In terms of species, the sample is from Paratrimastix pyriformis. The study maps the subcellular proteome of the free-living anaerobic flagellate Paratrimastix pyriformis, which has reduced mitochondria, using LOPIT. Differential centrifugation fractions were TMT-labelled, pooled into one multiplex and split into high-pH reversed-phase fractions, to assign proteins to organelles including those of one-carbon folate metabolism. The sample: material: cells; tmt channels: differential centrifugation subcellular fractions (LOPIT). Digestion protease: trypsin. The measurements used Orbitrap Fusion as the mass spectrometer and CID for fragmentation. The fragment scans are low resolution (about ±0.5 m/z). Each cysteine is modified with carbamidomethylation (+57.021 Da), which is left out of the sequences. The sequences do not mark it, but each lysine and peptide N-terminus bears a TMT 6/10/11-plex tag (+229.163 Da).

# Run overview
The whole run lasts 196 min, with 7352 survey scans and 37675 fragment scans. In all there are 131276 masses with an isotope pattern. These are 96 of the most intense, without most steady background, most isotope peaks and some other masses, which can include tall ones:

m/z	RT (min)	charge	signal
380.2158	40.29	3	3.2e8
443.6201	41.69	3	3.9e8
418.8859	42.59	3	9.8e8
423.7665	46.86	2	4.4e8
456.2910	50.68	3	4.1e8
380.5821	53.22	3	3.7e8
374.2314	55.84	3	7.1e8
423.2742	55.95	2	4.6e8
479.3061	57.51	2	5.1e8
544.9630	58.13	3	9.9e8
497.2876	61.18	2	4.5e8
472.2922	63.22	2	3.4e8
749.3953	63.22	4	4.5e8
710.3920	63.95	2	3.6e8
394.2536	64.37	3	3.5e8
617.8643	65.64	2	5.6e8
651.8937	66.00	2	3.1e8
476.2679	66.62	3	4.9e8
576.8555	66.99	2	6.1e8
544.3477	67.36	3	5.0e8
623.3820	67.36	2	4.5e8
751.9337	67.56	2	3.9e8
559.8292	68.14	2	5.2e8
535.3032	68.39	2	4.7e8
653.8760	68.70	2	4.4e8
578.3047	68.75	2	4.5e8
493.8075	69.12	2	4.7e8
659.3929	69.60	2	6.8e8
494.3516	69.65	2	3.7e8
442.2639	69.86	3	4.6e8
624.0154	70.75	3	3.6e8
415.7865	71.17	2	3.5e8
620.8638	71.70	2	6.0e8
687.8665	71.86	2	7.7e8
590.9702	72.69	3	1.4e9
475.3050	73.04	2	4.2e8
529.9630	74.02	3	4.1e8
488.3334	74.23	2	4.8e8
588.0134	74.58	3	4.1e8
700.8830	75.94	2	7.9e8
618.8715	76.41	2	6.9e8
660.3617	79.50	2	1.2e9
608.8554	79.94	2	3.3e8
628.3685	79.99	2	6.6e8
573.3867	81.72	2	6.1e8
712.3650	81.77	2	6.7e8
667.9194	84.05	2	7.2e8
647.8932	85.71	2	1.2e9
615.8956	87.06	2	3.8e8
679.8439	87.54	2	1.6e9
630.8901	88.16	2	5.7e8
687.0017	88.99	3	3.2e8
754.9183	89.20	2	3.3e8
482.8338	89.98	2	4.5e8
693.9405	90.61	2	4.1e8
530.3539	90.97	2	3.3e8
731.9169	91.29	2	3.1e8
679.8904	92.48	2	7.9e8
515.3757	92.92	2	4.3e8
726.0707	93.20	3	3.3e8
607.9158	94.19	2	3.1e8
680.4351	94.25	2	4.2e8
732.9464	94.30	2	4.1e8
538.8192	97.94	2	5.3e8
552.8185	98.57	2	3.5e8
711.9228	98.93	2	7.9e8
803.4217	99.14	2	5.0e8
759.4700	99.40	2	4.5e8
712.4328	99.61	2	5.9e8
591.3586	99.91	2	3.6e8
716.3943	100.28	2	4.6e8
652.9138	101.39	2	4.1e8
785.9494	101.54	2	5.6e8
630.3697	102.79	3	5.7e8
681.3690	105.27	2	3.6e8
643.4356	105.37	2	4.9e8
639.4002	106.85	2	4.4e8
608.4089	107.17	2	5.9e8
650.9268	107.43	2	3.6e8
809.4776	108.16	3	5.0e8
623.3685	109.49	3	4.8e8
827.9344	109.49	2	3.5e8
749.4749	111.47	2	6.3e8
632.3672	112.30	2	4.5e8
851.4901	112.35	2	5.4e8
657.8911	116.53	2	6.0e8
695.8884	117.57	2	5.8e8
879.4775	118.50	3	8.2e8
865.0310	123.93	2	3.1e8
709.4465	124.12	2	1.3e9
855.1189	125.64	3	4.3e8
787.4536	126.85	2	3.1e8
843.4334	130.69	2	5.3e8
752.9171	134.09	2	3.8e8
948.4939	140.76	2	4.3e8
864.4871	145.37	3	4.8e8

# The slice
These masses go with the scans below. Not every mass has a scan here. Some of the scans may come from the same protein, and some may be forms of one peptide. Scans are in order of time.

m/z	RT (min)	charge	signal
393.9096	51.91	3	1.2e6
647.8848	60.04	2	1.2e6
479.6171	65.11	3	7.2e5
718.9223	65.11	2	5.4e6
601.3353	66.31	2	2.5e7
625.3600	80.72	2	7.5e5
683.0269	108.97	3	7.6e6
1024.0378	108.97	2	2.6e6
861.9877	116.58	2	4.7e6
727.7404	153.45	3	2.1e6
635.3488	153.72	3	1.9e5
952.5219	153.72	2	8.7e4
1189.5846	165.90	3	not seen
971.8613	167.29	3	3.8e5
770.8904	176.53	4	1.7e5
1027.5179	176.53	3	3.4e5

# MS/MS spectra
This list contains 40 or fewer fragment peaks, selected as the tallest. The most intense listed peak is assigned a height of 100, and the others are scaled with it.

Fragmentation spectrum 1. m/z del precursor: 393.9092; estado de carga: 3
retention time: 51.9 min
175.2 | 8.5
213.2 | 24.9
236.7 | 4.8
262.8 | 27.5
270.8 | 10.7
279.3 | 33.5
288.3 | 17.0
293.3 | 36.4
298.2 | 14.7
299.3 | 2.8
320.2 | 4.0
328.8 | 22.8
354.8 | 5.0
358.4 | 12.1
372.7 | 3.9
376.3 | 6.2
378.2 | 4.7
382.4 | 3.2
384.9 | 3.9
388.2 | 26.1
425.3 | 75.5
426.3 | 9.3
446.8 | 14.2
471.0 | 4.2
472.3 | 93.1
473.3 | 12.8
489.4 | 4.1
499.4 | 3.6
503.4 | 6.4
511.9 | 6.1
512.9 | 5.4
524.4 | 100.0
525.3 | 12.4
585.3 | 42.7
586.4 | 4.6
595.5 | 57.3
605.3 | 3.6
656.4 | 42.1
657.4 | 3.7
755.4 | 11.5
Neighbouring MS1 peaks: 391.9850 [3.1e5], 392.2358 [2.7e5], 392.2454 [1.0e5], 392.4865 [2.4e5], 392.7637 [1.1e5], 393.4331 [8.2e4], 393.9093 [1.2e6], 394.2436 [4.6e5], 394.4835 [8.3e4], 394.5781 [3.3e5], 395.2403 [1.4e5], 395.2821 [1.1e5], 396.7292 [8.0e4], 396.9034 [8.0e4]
Candidate: QNLAVHIR, 0.99
Source protein: G domain-containing protein (PAPYR_382, A0ABQ8UYD6)
Marked peaks:
175.2 | 8.5 y1
213.2 | 24.9 y3++
236.7 | 4.8 unassigned
262.8 | 27.5 y4++
270.8 | 10.7 unassigned
279.3 | 33.5 unassigned
288.3 | 17.0 y2
293.3 | 36.4 b3++
298.2 | 14.7 y5++
299.3 | 2.8 unassigned
320.2 | 4.0 unassigned
328.8 | 22.8 b4++
354.8 | 5.0 y6++
358.4 | 12.1 b1
372.7 | 3.9 unassigned
376.3 | 6.2 unassigned
378.2 | 4.7 b5++
382.4 | 3.2 unassigned
384.9 | 3.9 unassigned
388.2 | 26.1 parent-H2O+++
425.3 | 75.5 y3
426.3 | 9.3 y3 isotope
446.8 | 14.2 b6++
471.0 | 4.2 unassigned
472.3 | 93.1 b2
473.3 | 12.8 b2 isotope
489.4 | 4.1 unassigned
499.4 | 3.6 unassigned
503.4 | 6.4 b7++
511.9 | 6.1 unassigned
512.9 | 5.4 unassigned
524.4 | 100.0 y4
525.3 | 12.4 y4 isotope
585.3 | 42.7 b3
586.4 | 4.6 b3 isotope
595.5 | 57.3 y5
605.3 | 3.6 unassigned
656.4 | 42.1 b4
657.4 | 3.7 b4 isotope
755.4 | 11.5 b5

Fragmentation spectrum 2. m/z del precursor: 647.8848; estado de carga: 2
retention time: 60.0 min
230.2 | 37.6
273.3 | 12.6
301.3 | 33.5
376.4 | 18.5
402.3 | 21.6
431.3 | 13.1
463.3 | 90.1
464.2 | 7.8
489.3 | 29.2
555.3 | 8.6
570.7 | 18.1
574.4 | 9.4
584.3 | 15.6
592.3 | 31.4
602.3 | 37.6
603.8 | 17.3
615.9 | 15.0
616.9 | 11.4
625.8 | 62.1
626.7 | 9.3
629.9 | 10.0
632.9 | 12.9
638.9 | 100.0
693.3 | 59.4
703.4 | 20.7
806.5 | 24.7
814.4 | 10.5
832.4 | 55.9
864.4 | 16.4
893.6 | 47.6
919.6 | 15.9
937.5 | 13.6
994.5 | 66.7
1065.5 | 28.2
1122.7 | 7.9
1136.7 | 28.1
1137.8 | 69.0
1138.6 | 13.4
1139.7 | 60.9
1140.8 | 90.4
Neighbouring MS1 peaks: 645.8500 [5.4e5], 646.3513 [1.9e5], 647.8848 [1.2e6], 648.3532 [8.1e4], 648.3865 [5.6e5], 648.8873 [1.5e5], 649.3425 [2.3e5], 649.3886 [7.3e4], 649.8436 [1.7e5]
Candidate: ATSLTESK, 0.99
Source protein: Nucleolar protein 58 (PAPYR_4660, A0ABQ8URK7)
Marked peaks:
230.2 | 37.6 unassigned
273.3 | 12.6 a1
301.3 | 33.5 b1
376.4 | 18.5 y1
402.3 | 21.6 b2
431.3 | 13.1 unassigned
463.3 | 90.1 y2
464.2 | 7.8 y2 isotope
489.3 | 29.2 b3
555.3 | 8.6 unassigned
570.7 | 18.1 unassigned
574.4 | 9.4 y3-H2O or a4
584.3 | 15.6 b4-H2O
592.3 | 31.4 y3
602.3 | 37.6 b4
603.8 | 17.3 unassigned
615.9 | 15.0 unassigned
616.9 | 11.4 unassigned
625.8 | 62.1 unassigned
626.7 | 9.3 unassigned
629.9 | 10.0 unassigned
632.9 | 12.9 unassigned
638.9 | 100.0 parent-H2O++
693.3 | 59.4 y4
703.4 | 20.7 b5
806.5 | 24.7 y5
814.4 | 10.5 b6-H2O
832.4 | 55.9 b6
864.4 | 16.4 unassigned
893.6 | 47.6 y6
919.6 | 15.9 b7
937.5 | 13.6 unassigned
994.5 | 66.7 y7
1065.5 | 28.2 unassigned
1122.7 | 7.9 unassigned
1136.7 | 28.1 unassigned
1137.8 | 69.0 unassigned
1138.6 | 13.4 unassigned
1139.7 | 60.9 unassigned
1140.8 | 90.4 unassigned

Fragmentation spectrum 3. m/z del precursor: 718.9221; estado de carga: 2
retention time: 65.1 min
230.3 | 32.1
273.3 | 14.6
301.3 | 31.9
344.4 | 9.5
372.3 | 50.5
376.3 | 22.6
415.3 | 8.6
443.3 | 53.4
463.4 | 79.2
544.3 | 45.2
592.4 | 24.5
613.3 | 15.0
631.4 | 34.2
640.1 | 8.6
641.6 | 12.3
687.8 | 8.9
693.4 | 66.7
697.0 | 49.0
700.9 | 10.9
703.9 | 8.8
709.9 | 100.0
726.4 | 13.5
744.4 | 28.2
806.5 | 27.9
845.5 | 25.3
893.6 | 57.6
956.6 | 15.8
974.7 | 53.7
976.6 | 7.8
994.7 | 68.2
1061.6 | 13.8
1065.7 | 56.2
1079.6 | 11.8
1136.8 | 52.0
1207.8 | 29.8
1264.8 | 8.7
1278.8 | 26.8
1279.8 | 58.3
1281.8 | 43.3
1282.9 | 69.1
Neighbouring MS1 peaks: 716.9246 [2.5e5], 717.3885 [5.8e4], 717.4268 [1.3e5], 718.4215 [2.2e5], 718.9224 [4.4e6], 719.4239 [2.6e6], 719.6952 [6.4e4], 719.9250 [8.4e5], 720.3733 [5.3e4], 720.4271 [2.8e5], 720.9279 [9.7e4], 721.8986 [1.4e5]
Compared with scan 2, this peptide measures about 142.07 Da heavier. The peaks in common include that scan's b1, y1, y2, y3, y4, y5, y6 and y7. Moved by the same mass: that scan's b2 to 544.3 (b4 here), b3 to 631.4 (b5 here), b4 to 744.4 (b6 here), b5 to 845.5 (b7 here), b6 to 974.7 (b8 here).
Candidate: AAATSLTESK, 0.99
Source protein: Nucleolar protein 58 (PAPYR_4660, A0ABQ8URK7)
Marked peaks:
230.3 | 32.1 unassigned
273.3 | 14.6 a1
301.3 | 31.9 b1
344.4 | 9.5 a2
372.3 | 50.5 b2
376.3 | 22.6 y1
415.3 | 8.6 a3
443.3 | 53.4 b3
463.4 | 79.2 y2
544.3 | 45.2 b4
592.4 | 24.5 y3
613.3 | 15.0 b5-H2O
631.4 | 34.2 b5
640.1 | 8.6 unassigned
641.6 | 12.3 unassigned
687.8 | 8.9 unassigned
693.4 | 66.7 y4
697.0 | 49.0 unassigned
700.9 | 10.9 unassigned
703.9 | 8.8 unassigned
709.9 | 100.0 parent-H2O++
726.4 | 13.5 unassigned
744.4 | 28.2 b6
806.5 | 27.9 y5
845.5 | 25.3 b7
893.6 | 57.6 y6
956.6 | 15.8 b8-H2O
974.7 | 53.7 b8
976.6 | 7.8 y7-H2O
994.7 | 68.2 y7
1061.6 | 13.8 b9
1065.7 | 56.2 y8
1079.6 | 11.8 unassigned
1136.8 | 52.0 y9
1207.8 | 29.8 unassigned
1264.8 | 8.7 unassigned
1278.8 | 26.8 unassigned
1279.8 | 58.3 unassigned
1281.8 | 43.3 unassigned
1282.9 | 69.1 unassigned

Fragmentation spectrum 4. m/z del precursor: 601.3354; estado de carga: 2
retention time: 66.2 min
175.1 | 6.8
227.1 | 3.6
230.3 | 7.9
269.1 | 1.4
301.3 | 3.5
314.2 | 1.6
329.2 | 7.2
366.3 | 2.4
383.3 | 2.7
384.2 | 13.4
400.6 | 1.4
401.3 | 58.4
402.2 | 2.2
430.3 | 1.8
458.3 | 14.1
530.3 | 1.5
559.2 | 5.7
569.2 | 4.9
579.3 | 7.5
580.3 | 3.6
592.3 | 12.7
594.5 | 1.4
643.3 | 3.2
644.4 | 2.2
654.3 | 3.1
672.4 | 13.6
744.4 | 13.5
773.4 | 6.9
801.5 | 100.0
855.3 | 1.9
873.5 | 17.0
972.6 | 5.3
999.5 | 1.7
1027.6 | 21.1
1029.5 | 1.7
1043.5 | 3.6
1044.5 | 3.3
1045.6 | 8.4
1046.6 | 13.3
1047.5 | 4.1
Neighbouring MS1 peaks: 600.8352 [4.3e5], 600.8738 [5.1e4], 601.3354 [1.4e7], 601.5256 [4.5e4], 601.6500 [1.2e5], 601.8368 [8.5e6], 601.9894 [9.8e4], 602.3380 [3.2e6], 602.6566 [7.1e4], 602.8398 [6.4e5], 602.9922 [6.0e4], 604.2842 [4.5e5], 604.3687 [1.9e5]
Candidate: VETLEPER, 0.99
Source protein: COP9 signalosome complex subunit 6 (PAPYR_9904, A0ABQ8U741)
Marked peaks:
175.1 | 6.8 y1
227.1 | 3.6 unassigned
230.3 | 7.9 unassigned
269.1 | 1.4 unassigned
301.3 | 3.5 a1
314.2 | 1.6 unassigned
329.2 | 7.2 b1
366.3 | 2.4 unassigned
383.3 | 2.7 y3-H2O
384.2 | 13.4 y3-NH3
400.6 | 1.4 unassigned
401.3 | 58.4 y3
402.2 | 2.2 y3 isotope
430.3 | 1.8 a2
458.3 | 14.1 b2
530.3 | 1.5 y4
559.2 | 5.7 b3
569.2 | 4.9 unassigned
579.3 | 7.5 unassigned
580.3 | 3.6 unassigned
592.3 | 12.7 parent-H2O++
594.5 | 1.4 unassigned
643.3 | 3.2 y5
644.4 | 2.2 unassigned
654.3 | 3.1 b4-H2O
672.4 | 13.6 b4
744.4 | 13.5 y6
773.4 | 6.9 a5
801.5 | 100.0 b5
855.3 | 1.9 unassigned
873.5 | 17.0 y7
972.6 | 5.3 unassigned
999.5 | 1.7 unassigned
1027.6 | 21.1 b7
1029.5 | 1.7 unassigned
1043.5 | 3.6 unassigned
1044.5 | 3.3 unassigned
1045.6 | 8.4 unassigned
1046.6 | 13.3 unassigned
1047.5 | 4.1 unassigned

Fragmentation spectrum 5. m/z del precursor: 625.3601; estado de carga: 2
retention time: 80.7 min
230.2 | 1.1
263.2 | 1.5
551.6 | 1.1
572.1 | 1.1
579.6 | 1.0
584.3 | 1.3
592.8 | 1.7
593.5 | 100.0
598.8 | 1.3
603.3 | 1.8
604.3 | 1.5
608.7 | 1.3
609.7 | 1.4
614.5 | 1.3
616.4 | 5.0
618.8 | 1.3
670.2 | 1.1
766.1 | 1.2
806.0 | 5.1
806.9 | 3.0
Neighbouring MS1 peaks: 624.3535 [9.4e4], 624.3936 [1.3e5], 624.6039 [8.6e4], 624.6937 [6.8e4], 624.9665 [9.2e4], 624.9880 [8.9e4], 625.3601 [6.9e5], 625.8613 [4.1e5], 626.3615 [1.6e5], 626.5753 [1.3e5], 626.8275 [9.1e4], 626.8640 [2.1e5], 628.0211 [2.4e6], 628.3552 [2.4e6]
Candidate: SAILM(+15.99)LNSR, 0.60
Source protein: COP9 signalosome complex subunit 6 (PAPYR_9904, A0ABQ8U741), if the peptide is right
Marked peaks:
230.2 | 1.1 unassigned
263.2 | 1.5 unassigned
551.6 | 1.1 unassigned
572.1 | 1.1 unassigned
579.6 | 1.0 unassigned
584.3 | 1.3 unassigned
592.8 | 1.7 unassigned
593.5 | 100.0 unassigned
598.8 | 1.3 unassigned
603.3 | 1.8 unassigned
604.3 | 1.5 unassigned
608.7 | 1.3 unassigned
609.7 | 1.4 unassigned
614.5 | 1.3 unassigned
616.4 | 5.0 parent-H2O++
618.8 | 1.3 unassigned
670.2 | 1.1 unassigned
766.1 | 1.2 unassigned
806.0 | 5.1 unassigned
806.9 | 3.0 unassigned

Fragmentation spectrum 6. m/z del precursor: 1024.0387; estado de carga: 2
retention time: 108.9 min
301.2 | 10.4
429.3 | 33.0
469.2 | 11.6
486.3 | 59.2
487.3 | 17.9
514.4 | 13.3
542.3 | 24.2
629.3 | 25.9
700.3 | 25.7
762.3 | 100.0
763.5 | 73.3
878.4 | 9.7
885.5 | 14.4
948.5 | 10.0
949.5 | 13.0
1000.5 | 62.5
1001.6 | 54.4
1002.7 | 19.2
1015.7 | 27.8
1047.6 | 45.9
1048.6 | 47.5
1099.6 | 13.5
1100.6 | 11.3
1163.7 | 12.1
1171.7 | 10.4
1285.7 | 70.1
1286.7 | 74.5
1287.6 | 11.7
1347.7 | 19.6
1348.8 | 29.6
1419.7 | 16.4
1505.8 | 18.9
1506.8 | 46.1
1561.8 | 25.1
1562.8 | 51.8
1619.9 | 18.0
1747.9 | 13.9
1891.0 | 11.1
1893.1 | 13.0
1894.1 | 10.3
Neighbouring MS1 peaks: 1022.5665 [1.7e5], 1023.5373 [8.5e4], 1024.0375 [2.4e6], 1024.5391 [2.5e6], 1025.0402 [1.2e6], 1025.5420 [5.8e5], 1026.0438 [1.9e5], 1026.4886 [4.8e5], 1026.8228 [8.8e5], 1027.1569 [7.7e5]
Candidate: AQISAGQDVADFEPTLR, 0.99
Source protein: Nucleolar protein 58 (PAPYR_4660, A0ABQ8URK7)
Marked peaks:
301.2 | 10.4 b1
429.3 | 33.0 b2
469.2 | 11.6 unassigned
486.3 | 59.2 y4
487.3 | 17.9 y4 isotope
514.4 | 13.3 a3
542.3 | 24.2 b3
629.3 | 25.9 b4
700.3 | 25.7 b5
762.3 | 100.0 y6
763.5 | 73.3 unassigned
878.4 | 9.7 unassigned
885.5 | 14.4 b7
948.5 | 10.0 y8
949.5 | 13.0 unassigned
1000.5 | 62.5 b8
1001.6 | 54.4 unassigned
1002.7 | 19.2 unassigned
1015.7 | 27.8 unassigned
1047.6 | 45.9 y9
1048.6 | 47.5 unassigned
1099.6 | 13.5 b9
1100.6 | 11.3 b9 isotope
1163.7 | 12.1 unassigned
1171.7 | 10.4 unassigned
1285.7 | 70.1 b11
1286.7 | 74.5 unassigned
1287.6 | 11.7 unassigned
1347.7 | 19.6 y12
1348.8 | 29.6 unassigned
1419.7 | 16.4 unassigned
1505.8 | 18.9 y14
1506.8 | 46.1 unassigned
1561.8 | 25.1 b13
1562.8 | 51.8 unassigned
1619.9 | 18.0 unassigned
1747.9 | 13.9 unassigned
1891.0 | 11.1 unassigned
1893.1 | 13.0 unassigned
1894.1 | 10.3 unassigned

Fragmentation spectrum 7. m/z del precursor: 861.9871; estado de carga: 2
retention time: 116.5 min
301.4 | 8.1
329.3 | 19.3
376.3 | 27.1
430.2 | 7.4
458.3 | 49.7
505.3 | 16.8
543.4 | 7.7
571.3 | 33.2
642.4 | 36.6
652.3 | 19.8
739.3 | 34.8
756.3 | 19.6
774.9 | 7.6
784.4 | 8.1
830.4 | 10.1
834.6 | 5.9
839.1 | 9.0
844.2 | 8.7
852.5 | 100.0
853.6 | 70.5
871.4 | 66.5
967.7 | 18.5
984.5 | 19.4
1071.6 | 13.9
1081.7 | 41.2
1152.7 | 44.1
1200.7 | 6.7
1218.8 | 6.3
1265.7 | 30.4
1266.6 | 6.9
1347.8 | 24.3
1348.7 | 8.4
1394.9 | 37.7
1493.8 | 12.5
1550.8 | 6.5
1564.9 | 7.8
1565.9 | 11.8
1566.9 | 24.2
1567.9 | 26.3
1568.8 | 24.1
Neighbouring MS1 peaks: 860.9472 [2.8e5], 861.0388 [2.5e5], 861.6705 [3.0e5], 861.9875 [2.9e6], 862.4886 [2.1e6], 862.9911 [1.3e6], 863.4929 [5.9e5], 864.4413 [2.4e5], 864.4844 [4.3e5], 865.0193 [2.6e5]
Candidate: no confident match

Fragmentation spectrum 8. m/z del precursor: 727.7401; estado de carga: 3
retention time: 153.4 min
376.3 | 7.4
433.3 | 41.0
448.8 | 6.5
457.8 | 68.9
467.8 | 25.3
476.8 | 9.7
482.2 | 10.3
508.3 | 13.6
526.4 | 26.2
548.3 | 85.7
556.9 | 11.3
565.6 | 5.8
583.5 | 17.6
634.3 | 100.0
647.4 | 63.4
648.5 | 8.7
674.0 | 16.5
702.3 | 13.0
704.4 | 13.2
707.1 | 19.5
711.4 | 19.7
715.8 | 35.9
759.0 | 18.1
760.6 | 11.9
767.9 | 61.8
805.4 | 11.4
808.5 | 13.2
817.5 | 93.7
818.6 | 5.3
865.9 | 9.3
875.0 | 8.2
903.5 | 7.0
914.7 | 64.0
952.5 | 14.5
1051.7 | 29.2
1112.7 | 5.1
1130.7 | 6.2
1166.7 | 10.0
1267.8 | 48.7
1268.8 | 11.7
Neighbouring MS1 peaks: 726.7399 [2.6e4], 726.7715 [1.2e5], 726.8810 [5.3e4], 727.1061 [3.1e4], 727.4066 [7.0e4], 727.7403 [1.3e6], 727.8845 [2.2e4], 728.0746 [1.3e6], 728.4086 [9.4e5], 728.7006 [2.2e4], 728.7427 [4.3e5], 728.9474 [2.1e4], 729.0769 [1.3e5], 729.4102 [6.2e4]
Candidate: FPMVTFVDTPGLVDGK, 0.99
Source protein: G domain-containing protein (PAPYR_382, A0ABQ8UYD6)
Marked peaks:
376.3 | 7.4 y1
433.3 | 41.0 y2
448.8 | 6.5 y7-H2O++
457.8 | 68.9 y7++
467.8 | 25.3 unassigned
476.8 | 9.7 b6++
482.2 | 10.3 unassigned
508.3 | 13.6 y8++
526.4 | 26.2 b7++
548.3 | 85.7 y3
556.9 | 11.3 y9-H2O++
565.6 | 5.8 y9++
583.5 | 17.6 unassigned
634.3 | 100.0 b9++
647.4 | 63.4 y4
648.5 | 8.7 y4 isotope
674.0 | 16.5 b10-H2O++
702.3 | 13.0 b11-H2O++
704.4 | 13.2 b4
707.1 | 19.5 unassigned
711.4 | 19.7 b11++
715.8 | 35.9 unassigned
759.0 | 18.1 b12-H2O++
760.6 | 11.9 y5
767.9 | 61.8 b12++
805.4 | 11.4 b5
808.5 | 13.2 b13-H2O++
817.5 | 93.7 y6
818.6 | 5.3 y6 isotope
865.9 | 9.3 b14-H2O++
875.0 | 8.2 b14++
903.5 | 7.0 unassigned
914.7 | 64.0 y7
952.5 | 14.5 b6
1051.7 | 29.2 b7
1112.7 | 5.1 y9-H2O
1130.7 | 6.2 y9
1166.7 | 10.0 b8
1267.8 | 48.7 b9
1268.8 | 11.7 b9 isotope

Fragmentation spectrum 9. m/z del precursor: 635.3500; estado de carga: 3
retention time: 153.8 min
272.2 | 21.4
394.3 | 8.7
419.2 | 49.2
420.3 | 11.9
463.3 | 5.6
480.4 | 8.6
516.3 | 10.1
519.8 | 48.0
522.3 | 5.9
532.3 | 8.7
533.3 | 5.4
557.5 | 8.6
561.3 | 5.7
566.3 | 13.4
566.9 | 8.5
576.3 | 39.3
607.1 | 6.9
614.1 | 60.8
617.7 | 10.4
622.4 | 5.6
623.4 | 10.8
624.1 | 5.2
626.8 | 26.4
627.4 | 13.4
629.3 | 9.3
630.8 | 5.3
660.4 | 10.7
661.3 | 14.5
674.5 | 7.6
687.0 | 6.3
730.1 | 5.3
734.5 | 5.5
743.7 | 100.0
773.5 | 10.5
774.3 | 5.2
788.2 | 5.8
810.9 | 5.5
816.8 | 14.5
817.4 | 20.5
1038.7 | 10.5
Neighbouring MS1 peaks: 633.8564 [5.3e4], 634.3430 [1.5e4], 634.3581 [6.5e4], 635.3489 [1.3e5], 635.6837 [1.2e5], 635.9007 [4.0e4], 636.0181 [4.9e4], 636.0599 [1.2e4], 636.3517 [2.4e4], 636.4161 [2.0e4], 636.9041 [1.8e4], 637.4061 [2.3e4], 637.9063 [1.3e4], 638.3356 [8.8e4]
Candidate: N(+0.98)DTLLGDATIQLFPR, 0.95
Source protein: G domain-containing protein (PAPYR_382, A0ABQ8UYD6)
Marked peaks:
272.2 | 21.4 y2
394.3 | 8.7 b5++
419.2 | 49.2 y3
420.3 | 11.9 y3 isotope
463.3 | 5.6 unassigned
480.4 | 8.6 b7++
516.3 | 10.1 unassigned
519.8 | 48.0 unassigned
522.3 | 5.9 unassigned
532.3 | 8.7 y4
533.3 | 5.4 unassigned
557.5 | 8.6 b9-H2O++
561.3 | 5.7 b3
566.3 | 13.4 b9++
566.9 | 8.5 unassigned
576.3 | 39.3 unassigned
607.1 | 6.9 unassigned
614.1 | 60.8 b10-H2O++
617.7 | 10.4 unassigned
622.4 | 5.6 unassigned
623.4 | 10.8 unassigned
624.1 | 5.2 unassigned
626.8 | 26.4 unassigned
627.4 | 13.4 unassigned
629.3 | 9.3 unassigned
630.8 | 5.3 unassigned
660.4 | 10.7 y5
661.3 | 14.5 unassigned
674.5 | 7.6 b4
687.0 | 6.3 b11++
730.1 | 5.3 unassigned
734.5 | 5.5 b12-H2O++
743.7 | 100.0 b12++
773.5 | 10.5 y6
774.3 | 5.2 y6 isotope
788.2 | 5.8 unassigned
810.9 | 5.5 unassigned
816.8 | 14.5 b13++
817.4 | 20.5 unassigned
1038.7 | 10.5 unassigned

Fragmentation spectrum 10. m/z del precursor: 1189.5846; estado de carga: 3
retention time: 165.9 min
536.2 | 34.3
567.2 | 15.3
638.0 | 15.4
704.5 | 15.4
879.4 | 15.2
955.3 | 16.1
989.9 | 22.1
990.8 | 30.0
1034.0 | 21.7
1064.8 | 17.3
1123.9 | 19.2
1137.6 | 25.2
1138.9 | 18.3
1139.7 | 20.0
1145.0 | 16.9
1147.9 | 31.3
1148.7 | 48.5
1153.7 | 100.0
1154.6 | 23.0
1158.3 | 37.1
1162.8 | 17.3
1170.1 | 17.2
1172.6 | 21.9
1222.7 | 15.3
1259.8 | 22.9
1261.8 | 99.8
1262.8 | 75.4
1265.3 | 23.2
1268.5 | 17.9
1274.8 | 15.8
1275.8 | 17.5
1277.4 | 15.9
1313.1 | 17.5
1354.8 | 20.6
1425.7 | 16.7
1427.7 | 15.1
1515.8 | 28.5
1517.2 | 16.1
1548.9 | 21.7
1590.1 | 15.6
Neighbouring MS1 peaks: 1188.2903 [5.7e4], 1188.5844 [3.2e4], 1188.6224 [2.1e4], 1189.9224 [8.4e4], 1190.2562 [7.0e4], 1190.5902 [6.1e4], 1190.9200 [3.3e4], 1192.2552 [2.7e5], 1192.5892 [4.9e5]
Candidate: VFDLPAIYIPTEAEN(+0.98)DNCPNAIEDVCK, 0.35; or VFDLPAIYIPTEAENDN(+0.98)CPNAIEDVCK, 0.30; or VFDLPAIYIPTEAENDNCPN(+0.98)AIEDVCK, 0.10
Source protein: G domain-containing protein (PAPYR_382, A0ABQ8UYD6), if the peptide is right
Marked peaks (first sequence):
536.2 | 34.3 y2
567.2 | 15.3 unassigned
638.0 | 15.4 y9++
704.5 | 15.4 b4
879.4 | 15.2 y5
955.3 | 16.1 unassigned
989.9 | 22.1 y15++
990.8 | 30.0 unassigned
1034.0 | 21.7 unassigned
1064.8 | 17.3 unassigned
1123.9 | 19.2 unassigned
1137.6 | 25.2 unassigned
1138.9 | 18.3 unassigned
1139.7 | 20.0 unassigned
1145.0 | 16.9 unassigned
1147.9 | 31.3 unassigned
1148.7 | 48.5 b8
1153.7 | 100.0 y18++
1154.6 | 23.0 unassigned
1158.3 | 37.1 unassigned
1162.8 | 17.3 unassigned
1170.1 | 17.2 unassigned
1172.6 | 21.9 unassigned
1222.7 | 15.3 unassigned
1259.8 | 22.9 unassigned
1261.8 | 99.8 b9
1262.8 | 75.4 b9 isotope
1265.3 | 23.2 unassigned
1268.5 | 17.9 unassigned
1274.8 | 15.8 y9
1275.8 | 17.5 unassigned
1277.4 | 15.9 unassigned
1313.1 | 17.5 unassigned
1354.8 | 20.6 unassigned
1425.7 | 16.7 unassigned
1427.7 | 15.1 unassigned
1515.8 | 28.5 unassigned
1517.2 | 16.1 unassigned
1548.9 | 21.7 y11
1590.1 | 15.6 unassigned

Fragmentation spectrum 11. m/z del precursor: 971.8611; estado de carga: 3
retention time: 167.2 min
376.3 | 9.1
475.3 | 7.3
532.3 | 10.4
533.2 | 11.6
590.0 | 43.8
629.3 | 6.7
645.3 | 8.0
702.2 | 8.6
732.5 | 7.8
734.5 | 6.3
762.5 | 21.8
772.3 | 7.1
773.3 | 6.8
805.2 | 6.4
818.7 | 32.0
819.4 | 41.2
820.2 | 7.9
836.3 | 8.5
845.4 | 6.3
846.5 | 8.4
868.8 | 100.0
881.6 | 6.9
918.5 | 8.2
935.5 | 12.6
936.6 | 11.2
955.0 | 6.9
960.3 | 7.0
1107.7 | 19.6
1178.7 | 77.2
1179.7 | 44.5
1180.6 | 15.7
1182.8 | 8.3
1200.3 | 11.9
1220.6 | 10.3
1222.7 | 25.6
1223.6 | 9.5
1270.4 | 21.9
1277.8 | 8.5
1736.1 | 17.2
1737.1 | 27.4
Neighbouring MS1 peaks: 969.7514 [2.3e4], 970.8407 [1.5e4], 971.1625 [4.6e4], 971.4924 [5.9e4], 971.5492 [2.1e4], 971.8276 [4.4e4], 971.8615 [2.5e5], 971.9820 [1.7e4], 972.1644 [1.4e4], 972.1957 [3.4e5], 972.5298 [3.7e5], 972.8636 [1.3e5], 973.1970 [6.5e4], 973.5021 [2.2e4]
Candidate: SVQDLYTADPFGLVPYAN(+0.98)SLGVK, 0.95
Source protein: G domain-containing protein (PAPYR_382, A0ABQ8UYD6)
Marked peaks:
376.3 | 9.1 y1
475.3 | 7.3 y2
532.3 | 10.4 y3
533.2 | 11.6 unassigned
590.0 | 43.8 y9++
629.3 | 6.7 unassigned
645.3 | 8.0 y4
702.2 | 8.6 unassigned
732.5 | 7.8 y5
734.5 | 6.3 unassigned
762.5 | 21.8 b12++
772.3 | 7.1 b5
773.3 | 6.8 unassigned
805.2 | 6.4 unassigned
818.7 | 32.0 unassigned
819.4 | 41.2 b13++
820.2 | 7.9 unassigned
836.3 | 8.5 unassigned
845.4 | 6.3 unassigned
846.5 | 8.4 y14++
868.8 | 100.0 b14++
881.6 | 6.9 unassigned
918.5 | 8.2 y7
935.5 | 12.6 b6
936.6 | 11.2 unassigned
955.0 | 6.9 unassigned
960.3 | 7.0 unassigned
1107.7 | 19.6 b8
1178.7 | 77.2 y9
1179.7 | 44.5 y9 isotope
1180.6 | 15.7 unassigned
1182.8 | 8.3 b20-H2O++
1200.3 | 11.9 unassigned
1220.6 | 10.3 b21++
1222.7 | 25.6 b9
1223.6 | 9.5 b9 isotope
1270.4 | 21.9 unassigned
1277.8 | 8.5 y10
1736.1 | 17.2 b14
1737.1 | 27.4 unassigned

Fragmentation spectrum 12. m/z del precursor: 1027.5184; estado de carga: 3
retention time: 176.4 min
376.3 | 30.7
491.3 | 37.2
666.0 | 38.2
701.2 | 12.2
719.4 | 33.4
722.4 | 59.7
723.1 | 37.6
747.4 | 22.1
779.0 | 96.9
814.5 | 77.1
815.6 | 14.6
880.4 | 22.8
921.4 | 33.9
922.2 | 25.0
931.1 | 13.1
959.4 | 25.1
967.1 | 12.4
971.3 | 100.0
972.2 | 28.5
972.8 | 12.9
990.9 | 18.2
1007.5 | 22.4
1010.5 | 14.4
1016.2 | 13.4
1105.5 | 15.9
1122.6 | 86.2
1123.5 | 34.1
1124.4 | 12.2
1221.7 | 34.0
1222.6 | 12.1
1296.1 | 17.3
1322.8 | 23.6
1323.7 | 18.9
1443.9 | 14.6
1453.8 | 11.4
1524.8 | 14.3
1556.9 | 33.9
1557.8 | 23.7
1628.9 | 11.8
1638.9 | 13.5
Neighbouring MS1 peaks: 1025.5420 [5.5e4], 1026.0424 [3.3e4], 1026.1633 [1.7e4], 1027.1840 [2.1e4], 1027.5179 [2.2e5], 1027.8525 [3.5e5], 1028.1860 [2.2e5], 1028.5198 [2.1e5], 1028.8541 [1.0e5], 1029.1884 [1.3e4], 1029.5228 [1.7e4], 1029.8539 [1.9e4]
Candidate: DLCELVENQLIAMTVDCQDIDK, 0.99
Source protein: COP9 signalosome complex subunit 6 (PAPYR_9904, A0ABQ8U741)
Marked peaks:
376.3 | 30.7 y1
491.3 | 37.2 y2
666.0 | 38.2 b9++
701.2 | 12.2 unassigned
719.4 | 33.4 y4
722.4 | 59.7 b10++
723.1 | 37.6 unassigned
747.4 | 22.1 b4
779.0 | 96.9 b11++
814.5 | 77.1 b12++
815.6 | 14.6 unassigned
880.4 | 22.8 b13++
921.4 | 33.9 b14-H2O++
922.2 | 25.0 unassigned
931.1 | 13.1 unassigned
959.4 | 25.1 b6
967.1 | 12.4 unassigned
971.3 | 100.0 b15-H2O++
972.2 | 28.5 unassigned
972.8 | 12.9 unassigned
990.9 | 18.2 unassigned
1007.5 | 22.4 y6
1010.5 | 14.4 unassigned
1016.2 | 13.4 unassigned
1105.5 | 15.9 y7-NH3
1122.6 | 86.2 y7
1123.5 | 34.1 y7 isotope
1124.4 | 12.2 unassigned
1221.7 | 34.0 y8
1222.6 | 12.1 y8 isotope
1296.1 | 17.3 b20++
1322.8 | 23.6 y9
1323.7 | 18.9 y9 isotope
1443.9 | 14.6 b10
1453.8 | 11.4 y10
1524.8 | 14.3 y11
1556.9 | 33.9 b11
1557.8 | 23.7 b11 isotope
1628.9 | 11.8 unassigned
1638.9 | 13.5 unassigned

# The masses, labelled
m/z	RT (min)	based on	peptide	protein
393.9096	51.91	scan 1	QNLAVHIR	G domain-containing protein (A0ABQ8UYD6)
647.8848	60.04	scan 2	ATSLTESK	Nucleolar protein 58 (A0ABQ8URK7)
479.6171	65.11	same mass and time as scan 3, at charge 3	AAATSLTESK	Nucleolar protein 58 (A0ABQ8URK7)
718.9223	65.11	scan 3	AAATSLTESK	Nucleolar protein 58 (A0ABQ8URK7)
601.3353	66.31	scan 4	VETLEPER	COP9 signalosome complex subunit 6 (A0ABQ8U741)
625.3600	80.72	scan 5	SAILM(+15.99)LNSR (uncertain)	COP9 signalosome complex subunit 6 (A0ABQ8U741), if the peptide is right
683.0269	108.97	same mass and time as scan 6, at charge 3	AQISAGQDVADFEPTLR	Nucleolar protein 58 (A0ABQ8URK7)
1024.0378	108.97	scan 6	AQISAGQDVADFEPTLR	Nucleolar protein 58 (A0ABQ8URK7)
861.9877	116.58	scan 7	unknown	-
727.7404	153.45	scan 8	FPMVTFVDTPGLVDGK	G domain-containing protein (A0ABQ8UYD6)
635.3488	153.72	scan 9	N(+0.98)DTLLGDATIQLFPR	G domain-containing protein (A0ABQ8UYD6)
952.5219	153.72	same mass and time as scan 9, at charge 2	N(+0.98)DTLLGDATIQLFPR	G domain-containing protein (A0ABQ8UYD6)
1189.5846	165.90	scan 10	VFDLPAIYIPTEAEN(+0.98)DNCPNAIEDVCK (only a guess)	G domain-containing protein (A0ABQ8UYD6), if the peptide is right
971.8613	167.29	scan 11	SVQDLYTADPFGLVPYAN(+0.98)SLGVK	G domain-containing protein (A0ABQ8UYD6)
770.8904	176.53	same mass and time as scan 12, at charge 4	DLCELVENQLIAMTVDCQDIDK	COP9 signalosome complex subunit 6 (A0ABQ8U741)
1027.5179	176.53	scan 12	DLCELVENQLIAMTVDCQDIDK	COP9 signalosome complex subunit 6 (A0ABQ8U741)

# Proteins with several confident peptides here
- Scans 1, 8, 9 and 11: 4 peptides of G domain-containing protein (PAPYR_382, A0ABQ8UYD6). These scans cover residues 85-107, 161-175, 201-216 and 292-299 of its 507 residues. Scan 10 may belong here too.
- Scans 2, 3 and 6: 3 peptides of Nucleolar protein 58 (PAPYR_4660, A0ABQ8URK7). These scans cover residues 24-40 and 53-62 of its 445 residues.
- Scans 4 and 12: 2 peptides of COP9 signalosome complex subunit 6 (PAPYR_9904, A0ABQ8U741). These scans cover residues 104-125 and 158-165 of its 291 residues. Scan 5 may belong here too.